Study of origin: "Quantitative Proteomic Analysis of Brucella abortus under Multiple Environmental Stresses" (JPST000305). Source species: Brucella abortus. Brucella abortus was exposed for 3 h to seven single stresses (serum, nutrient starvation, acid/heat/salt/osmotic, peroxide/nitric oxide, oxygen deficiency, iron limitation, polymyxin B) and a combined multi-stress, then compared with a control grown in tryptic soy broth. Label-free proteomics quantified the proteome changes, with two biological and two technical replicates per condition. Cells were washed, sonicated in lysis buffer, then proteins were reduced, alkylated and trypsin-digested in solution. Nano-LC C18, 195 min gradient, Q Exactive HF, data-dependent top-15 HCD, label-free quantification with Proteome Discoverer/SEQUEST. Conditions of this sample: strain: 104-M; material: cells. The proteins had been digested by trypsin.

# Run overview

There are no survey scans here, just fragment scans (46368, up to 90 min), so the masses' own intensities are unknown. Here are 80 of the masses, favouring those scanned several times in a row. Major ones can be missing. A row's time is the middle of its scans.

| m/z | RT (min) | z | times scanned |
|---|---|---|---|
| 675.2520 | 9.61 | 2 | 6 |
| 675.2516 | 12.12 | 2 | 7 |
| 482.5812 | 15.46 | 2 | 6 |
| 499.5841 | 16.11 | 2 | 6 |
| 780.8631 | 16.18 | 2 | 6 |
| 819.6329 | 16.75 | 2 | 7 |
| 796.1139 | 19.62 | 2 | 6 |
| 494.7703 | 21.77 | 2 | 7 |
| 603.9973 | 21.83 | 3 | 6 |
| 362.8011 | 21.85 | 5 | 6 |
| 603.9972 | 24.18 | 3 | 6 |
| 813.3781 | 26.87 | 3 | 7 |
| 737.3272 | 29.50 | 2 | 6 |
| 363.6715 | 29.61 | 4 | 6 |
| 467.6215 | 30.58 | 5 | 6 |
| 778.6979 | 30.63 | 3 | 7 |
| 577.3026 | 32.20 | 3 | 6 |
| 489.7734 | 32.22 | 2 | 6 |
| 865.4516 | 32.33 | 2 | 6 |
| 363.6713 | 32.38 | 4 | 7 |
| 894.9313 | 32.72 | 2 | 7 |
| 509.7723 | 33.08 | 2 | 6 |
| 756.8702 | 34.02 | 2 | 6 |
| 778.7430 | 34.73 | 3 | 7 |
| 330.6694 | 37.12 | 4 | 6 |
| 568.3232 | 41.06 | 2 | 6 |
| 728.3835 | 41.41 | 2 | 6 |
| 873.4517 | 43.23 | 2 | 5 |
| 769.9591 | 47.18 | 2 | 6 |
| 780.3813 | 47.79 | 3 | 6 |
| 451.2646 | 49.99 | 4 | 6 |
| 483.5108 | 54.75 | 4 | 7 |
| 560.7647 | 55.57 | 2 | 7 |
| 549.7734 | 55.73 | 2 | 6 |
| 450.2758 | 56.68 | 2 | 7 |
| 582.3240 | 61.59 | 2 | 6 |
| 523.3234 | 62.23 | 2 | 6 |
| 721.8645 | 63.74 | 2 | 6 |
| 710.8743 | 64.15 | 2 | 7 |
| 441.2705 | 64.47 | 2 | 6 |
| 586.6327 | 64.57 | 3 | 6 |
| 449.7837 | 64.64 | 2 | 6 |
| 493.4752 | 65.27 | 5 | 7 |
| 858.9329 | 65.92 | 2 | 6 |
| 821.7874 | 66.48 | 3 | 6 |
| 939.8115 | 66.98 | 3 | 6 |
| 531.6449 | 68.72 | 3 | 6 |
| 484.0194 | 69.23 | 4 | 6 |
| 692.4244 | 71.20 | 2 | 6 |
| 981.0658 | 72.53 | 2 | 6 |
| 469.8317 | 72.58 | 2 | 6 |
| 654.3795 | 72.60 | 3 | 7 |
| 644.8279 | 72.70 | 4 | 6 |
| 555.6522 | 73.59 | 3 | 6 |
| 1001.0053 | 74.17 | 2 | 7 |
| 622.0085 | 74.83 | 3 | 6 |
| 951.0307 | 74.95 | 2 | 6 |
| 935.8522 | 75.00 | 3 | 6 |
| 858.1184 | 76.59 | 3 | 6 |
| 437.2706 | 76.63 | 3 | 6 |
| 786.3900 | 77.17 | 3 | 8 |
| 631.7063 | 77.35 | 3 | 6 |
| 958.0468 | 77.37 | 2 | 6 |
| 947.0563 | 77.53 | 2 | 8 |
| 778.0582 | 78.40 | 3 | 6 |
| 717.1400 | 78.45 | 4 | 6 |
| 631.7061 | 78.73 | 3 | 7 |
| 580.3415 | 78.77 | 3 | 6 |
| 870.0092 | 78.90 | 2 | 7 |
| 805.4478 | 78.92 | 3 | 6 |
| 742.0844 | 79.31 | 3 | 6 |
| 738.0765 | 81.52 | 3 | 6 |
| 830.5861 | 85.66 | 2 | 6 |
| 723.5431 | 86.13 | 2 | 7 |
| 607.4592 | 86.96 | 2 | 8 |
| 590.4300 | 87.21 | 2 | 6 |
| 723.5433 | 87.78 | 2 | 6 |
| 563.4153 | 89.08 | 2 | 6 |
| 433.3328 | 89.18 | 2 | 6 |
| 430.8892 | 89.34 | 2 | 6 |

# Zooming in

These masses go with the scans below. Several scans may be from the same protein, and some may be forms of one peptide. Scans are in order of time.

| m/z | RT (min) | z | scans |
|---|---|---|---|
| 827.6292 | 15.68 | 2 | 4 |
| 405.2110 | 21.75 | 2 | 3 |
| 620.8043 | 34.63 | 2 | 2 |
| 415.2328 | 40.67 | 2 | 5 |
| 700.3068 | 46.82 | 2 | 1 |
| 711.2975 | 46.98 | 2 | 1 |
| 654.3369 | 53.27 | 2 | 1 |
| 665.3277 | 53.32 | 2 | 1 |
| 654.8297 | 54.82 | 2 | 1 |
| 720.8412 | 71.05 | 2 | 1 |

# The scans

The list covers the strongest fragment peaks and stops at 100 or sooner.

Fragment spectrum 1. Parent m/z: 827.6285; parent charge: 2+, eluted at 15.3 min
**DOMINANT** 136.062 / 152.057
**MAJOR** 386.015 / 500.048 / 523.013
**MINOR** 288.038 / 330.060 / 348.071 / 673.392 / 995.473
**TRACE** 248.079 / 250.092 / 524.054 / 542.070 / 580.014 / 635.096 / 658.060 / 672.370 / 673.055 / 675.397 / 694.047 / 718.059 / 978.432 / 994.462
Proposed peptide: unidentified

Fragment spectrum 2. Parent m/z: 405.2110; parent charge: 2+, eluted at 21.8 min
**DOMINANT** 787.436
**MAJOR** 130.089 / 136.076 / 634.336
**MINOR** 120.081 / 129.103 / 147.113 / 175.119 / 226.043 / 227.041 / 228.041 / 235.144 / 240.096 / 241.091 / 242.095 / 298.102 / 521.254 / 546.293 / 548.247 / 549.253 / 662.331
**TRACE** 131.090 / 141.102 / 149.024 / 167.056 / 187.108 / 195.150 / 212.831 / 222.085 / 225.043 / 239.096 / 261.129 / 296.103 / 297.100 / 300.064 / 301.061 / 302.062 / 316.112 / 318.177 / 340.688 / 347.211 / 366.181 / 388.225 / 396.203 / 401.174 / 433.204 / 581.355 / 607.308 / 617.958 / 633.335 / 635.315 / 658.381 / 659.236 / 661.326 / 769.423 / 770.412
Proposed peptide: unassigned

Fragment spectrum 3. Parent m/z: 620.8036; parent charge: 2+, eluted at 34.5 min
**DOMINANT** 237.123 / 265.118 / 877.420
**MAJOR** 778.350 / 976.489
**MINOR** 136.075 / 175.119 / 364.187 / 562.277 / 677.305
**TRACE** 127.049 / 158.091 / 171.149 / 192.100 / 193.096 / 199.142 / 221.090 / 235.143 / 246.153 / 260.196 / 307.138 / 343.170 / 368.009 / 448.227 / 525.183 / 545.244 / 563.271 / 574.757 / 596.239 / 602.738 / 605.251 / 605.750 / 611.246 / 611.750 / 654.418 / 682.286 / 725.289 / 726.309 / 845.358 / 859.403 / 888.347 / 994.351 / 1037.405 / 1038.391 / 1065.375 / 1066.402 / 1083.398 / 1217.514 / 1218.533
Proposed peptide: TYVVTDNC[Carbamidomethyl]IR
Certainty: very high
From: Ferredoxin (fdxA, Q57BB5)
Peak labels:
y1	175.119
y4	562.277
y5	677.305
y6	778.350
y7	877.420
y8	976.489
b2	265.118
b3	364.187
y1-NH3	158.091
y7-H2O	859.403
a2	237.123
immonium Y	136.075

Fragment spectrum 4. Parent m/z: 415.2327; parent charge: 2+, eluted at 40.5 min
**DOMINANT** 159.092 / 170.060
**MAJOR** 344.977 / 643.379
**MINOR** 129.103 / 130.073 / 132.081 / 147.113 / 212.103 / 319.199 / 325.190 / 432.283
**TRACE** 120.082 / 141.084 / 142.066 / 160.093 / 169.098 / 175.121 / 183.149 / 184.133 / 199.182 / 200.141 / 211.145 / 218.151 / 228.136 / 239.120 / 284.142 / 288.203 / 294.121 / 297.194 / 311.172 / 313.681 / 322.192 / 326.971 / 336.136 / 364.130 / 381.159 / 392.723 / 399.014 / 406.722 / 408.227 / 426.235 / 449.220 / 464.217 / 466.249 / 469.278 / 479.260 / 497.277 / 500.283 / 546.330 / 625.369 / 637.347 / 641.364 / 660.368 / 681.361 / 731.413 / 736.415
Proposed peptide: WPNITAK
Certainty: very high
From: Ferredoxin (fdxA, Q57BB5)
Peak labels:
y1	147.113
y2	218.151
y3	319.199
y4	432.283
y5	546.330
y6	643.379
y6++	322.192
b2	284.142
y1-H2O	129.103
y2-H2O	200.141
y6-H2O	625.369
y6-NH3++	313.681
b3-NH3	381.159
p-NH3++	406.722
int(PNI)	325.190
int(PNIT)	426.235
int(PNITA)	497.277
immonium W	159.092

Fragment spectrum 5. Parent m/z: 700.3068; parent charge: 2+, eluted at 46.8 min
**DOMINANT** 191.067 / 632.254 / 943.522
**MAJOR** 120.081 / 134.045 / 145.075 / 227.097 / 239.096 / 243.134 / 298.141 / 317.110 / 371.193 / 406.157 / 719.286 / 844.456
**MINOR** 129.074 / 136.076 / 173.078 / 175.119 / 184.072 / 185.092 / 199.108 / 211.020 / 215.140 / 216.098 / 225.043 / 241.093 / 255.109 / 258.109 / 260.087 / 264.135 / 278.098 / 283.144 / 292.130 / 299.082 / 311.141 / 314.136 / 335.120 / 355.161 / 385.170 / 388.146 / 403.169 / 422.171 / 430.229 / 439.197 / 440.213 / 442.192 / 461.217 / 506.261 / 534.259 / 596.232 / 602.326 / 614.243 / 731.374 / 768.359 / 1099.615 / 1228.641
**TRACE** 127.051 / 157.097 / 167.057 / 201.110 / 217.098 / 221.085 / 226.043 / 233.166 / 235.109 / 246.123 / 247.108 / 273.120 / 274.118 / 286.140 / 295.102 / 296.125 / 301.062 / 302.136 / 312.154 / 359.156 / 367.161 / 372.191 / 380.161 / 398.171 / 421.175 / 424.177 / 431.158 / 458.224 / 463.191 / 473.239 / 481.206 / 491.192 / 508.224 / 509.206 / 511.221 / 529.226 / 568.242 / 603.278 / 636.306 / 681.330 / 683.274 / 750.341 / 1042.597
Proposed peptide: LEQYFSPEAGSGD
Certainty: very high
From: Ferredoxin (fdxA, Q57BB5)
Peak labels:
y1	134.045
y2	191.067
y3	278.098
y4	335.120
y5	406.157
y7	632.254
y8	719.286
b2	243.134
b3	371.193
b4	534.259
b5	681.330
b6	768.359
y3-H2O	260.087
y4-H2O	317.110
y5-H2O	388.146
y7-H2O	614.243
b6-H2O	750.341
a2	215.140
a4	506.261
int(AGS)	216.098
int(EAG)	258.109
int(AGSG)	273.120
int(SPE-H2O)	296.125
int(PEA)	298.141
int(SPE)	314.136
int(PEAG)	355.161
int(YFS-H2O)	380.161
int(SPEA)	385.170
int(YFS)	398.171
int(EQY)	421.175
int(QYF)	439.197
int(PEAGS)	442.192
int(EQYF)	568.242
immonium F	120.081
immonium Y	136.076
Probably mixed in: TAEGVVIEAQLDR, charge 2, m/z 700.87; its peaks: y1 175.119, b3 302.136, b4 359.156, b5 458.224, y5 602.326, y6 731.374, y7 844.456, y8 943.522, y9 1042.597, y10 1099.615

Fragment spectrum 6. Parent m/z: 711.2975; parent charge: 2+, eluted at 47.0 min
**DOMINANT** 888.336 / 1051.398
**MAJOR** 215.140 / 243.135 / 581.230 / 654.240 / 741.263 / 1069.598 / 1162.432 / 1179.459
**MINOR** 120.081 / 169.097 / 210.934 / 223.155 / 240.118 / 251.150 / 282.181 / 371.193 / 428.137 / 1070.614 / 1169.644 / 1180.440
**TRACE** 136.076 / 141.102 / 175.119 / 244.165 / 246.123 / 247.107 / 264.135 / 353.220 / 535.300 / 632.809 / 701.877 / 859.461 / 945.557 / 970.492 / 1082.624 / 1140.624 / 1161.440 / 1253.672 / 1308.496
Relative to scan 5, the neutral mass is about 21.98 Da heavier. Recurring here: that scan's b2 and b3. Moved by the same mass: that scan's y5 to 428.137, y7 to 654.240, y8 to 741.263.
Proposed peptide: LEQYFSPEAGSGD plus a sodium ion in place of a proton (+21.982 Da), site not determined
Certainty: high
From: Ferredoxin (fdxA, Q57BB5)
Peak labels:
y5	428.137
y7	654.240
y8	741.263
y9	888.336
y10	1051.398
y11	1179.459
y12	1308.496
b2	243.135
b3	371.193
y11-H2O	1161.440
y11-NH3	1162.432
a2	215.140
immonium F	120.081
immonium Y	136.076

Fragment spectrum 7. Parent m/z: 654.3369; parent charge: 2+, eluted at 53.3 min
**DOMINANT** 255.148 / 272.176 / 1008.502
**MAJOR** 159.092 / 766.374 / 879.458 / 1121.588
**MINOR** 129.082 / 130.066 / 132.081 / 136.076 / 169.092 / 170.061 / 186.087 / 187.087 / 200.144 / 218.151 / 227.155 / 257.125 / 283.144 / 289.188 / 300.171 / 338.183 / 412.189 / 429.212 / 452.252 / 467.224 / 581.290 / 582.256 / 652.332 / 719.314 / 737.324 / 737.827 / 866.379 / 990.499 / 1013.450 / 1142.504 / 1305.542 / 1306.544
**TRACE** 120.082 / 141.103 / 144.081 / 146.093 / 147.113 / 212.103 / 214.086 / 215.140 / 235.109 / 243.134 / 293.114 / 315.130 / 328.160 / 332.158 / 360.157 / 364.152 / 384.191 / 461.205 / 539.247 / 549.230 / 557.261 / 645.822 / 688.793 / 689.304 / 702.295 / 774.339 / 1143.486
Proposed peptide: WLELNAEYAAK
Certainty: very high
From: Ferredoxin (fdxA, Q57BB5)
Peak labels:
y1	147.113
y2	218.151
y3	289.188
y4	452.252
y5	581.290
y6	652.332
y7	766.374
y8	879.458
y9	1008.502
y10	1121.588
b2	300.171
b3	429.212
y9-H2O	990.499
a2	272.176
p-NH3++	645.822
int(NA)	186.087
int(LE-CO)	215.140
int(YA)	235.109
int(LE)	243.134
int(EY)	293.114
int(NAE)	315.130
int(AEY)	364.152
immonium Y	136.076
immonium W	159.092
Probably mixed in: AGQAGTPAYEFFHDEYR, charge 3, m/z 653.63; its peaks: b3 257.125, b4 328.160, y2 338.183, y3 467.224, y4 582.256, y5 719.314, y6 866.379, y7 1013.450

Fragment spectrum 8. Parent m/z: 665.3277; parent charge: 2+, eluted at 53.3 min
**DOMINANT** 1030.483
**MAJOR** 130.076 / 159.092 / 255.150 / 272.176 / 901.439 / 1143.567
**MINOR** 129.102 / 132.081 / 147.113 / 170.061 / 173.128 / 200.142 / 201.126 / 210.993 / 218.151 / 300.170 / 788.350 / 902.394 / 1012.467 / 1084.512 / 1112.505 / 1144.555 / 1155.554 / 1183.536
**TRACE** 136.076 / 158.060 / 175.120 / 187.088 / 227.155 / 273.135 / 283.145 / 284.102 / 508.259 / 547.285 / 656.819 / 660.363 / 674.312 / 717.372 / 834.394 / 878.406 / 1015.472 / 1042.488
Against scan 7, this peptide measures about 21.98 Da heavier. Shared peaks include scan 7's b2, y1 and y2. Shifted by that mass: scan 7's y6 to 674.312, y7 to 788.350, y8 to 901.439, y9 to 1030.483, y10 to 1143.567.
Proposed peptide: WLELNAEYAAK + a sodium ion in place of a proton (+21.982 Da) (site open)
Certainty: high
From: Ferredoxin (fdxA, Q57BB5)
Peak labels:
y1	147.113
y2	218.151
y6	674.312
y7	788.350
y8	901.439
y9	1030.483
y10	1143.567
b2	300.170
b7	878.406
b9	1112.505
b10	1183.536
y1-H2O	129.102
y2-NH3	201.126
y9-H2O	1012.467
a2	272.176
a9	1084.512
p-NH3++	656.819
immonium Y	136.076
immonium W	159.092

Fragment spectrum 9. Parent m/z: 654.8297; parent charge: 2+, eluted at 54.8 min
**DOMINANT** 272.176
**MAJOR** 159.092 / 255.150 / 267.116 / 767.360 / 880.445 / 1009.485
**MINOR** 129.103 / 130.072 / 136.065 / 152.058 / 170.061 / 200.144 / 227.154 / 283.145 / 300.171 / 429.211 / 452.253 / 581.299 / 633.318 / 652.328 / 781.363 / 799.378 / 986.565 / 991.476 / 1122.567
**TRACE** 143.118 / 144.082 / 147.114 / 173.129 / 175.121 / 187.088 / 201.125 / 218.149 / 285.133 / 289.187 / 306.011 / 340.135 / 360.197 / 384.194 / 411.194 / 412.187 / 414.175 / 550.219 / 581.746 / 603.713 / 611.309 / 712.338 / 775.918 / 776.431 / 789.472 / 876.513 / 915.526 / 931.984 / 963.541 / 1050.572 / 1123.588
Against scan 7, this peptide measures about 0.99 Da heavier. Shared peaks include scan 7's b2, b3, y1, y2, y3, y4, y5 and y6. Moved by the same mass: that scan's y7 to 767.360, y8 to 880.445, y9 to 1009.485, y10 to 1122.567.
Proposed peptide: WLELN[Deamidated]AEYAAK
Certainty: very high
From: Ferredoxin (fdxA, Q57BB5)
Peak labels:
y1	147.114
y2	218.149
y3	289.187
y4	452.253
y5	581.299
y6	652.328
y7	767.360
y8	880.445
y9	1009.485
y10	1122.567
b2	300.171
b3	429.211
y1-H2O	129.103
y2-NH3	201.125
y9-H2O	991.476
a2	272.176
immonium W	159.092

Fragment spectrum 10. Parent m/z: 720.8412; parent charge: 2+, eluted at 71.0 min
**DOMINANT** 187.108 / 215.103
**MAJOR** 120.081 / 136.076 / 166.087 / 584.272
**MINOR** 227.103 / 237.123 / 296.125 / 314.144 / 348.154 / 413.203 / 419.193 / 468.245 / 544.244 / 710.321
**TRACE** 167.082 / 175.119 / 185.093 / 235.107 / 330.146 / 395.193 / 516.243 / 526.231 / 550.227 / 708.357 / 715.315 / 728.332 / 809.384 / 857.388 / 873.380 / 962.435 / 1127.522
Proposed peptide: unassigned

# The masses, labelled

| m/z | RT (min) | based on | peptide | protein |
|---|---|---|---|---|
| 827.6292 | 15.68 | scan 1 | not assigned | - |
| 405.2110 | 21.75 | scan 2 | not assigned | - |
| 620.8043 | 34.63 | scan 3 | TYVVTDNC[Carbamidomethyl]IR | fdxA |
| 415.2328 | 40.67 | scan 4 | WPNITAK | fdxA |
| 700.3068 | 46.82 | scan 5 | LEQYFSPEAGSGD | fdxA |
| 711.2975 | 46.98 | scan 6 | LEQYFSPEAGSGD plus a sodium ion in place of a proton (+21.982 Da), site not determined | fdxA |
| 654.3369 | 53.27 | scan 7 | WLELNAEYAAK | fdxA |
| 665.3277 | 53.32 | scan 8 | WLELNAEYAAK plus a sodium ion in place of a proton (+21.982 Da), site not determined | fdxA |
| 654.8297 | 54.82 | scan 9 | WLELN[Deamidated]AEYAAK | fdxA |
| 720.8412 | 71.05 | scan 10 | not assigned | - |

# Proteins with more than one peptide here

- Scans 3, 4, 5, 6, 7, 8 and 9: 4 peptides of Ferredoxin (fdxA, Q57BB5). These scans cover residues 2-11, 66-83 and 100-112 of its 112 residues.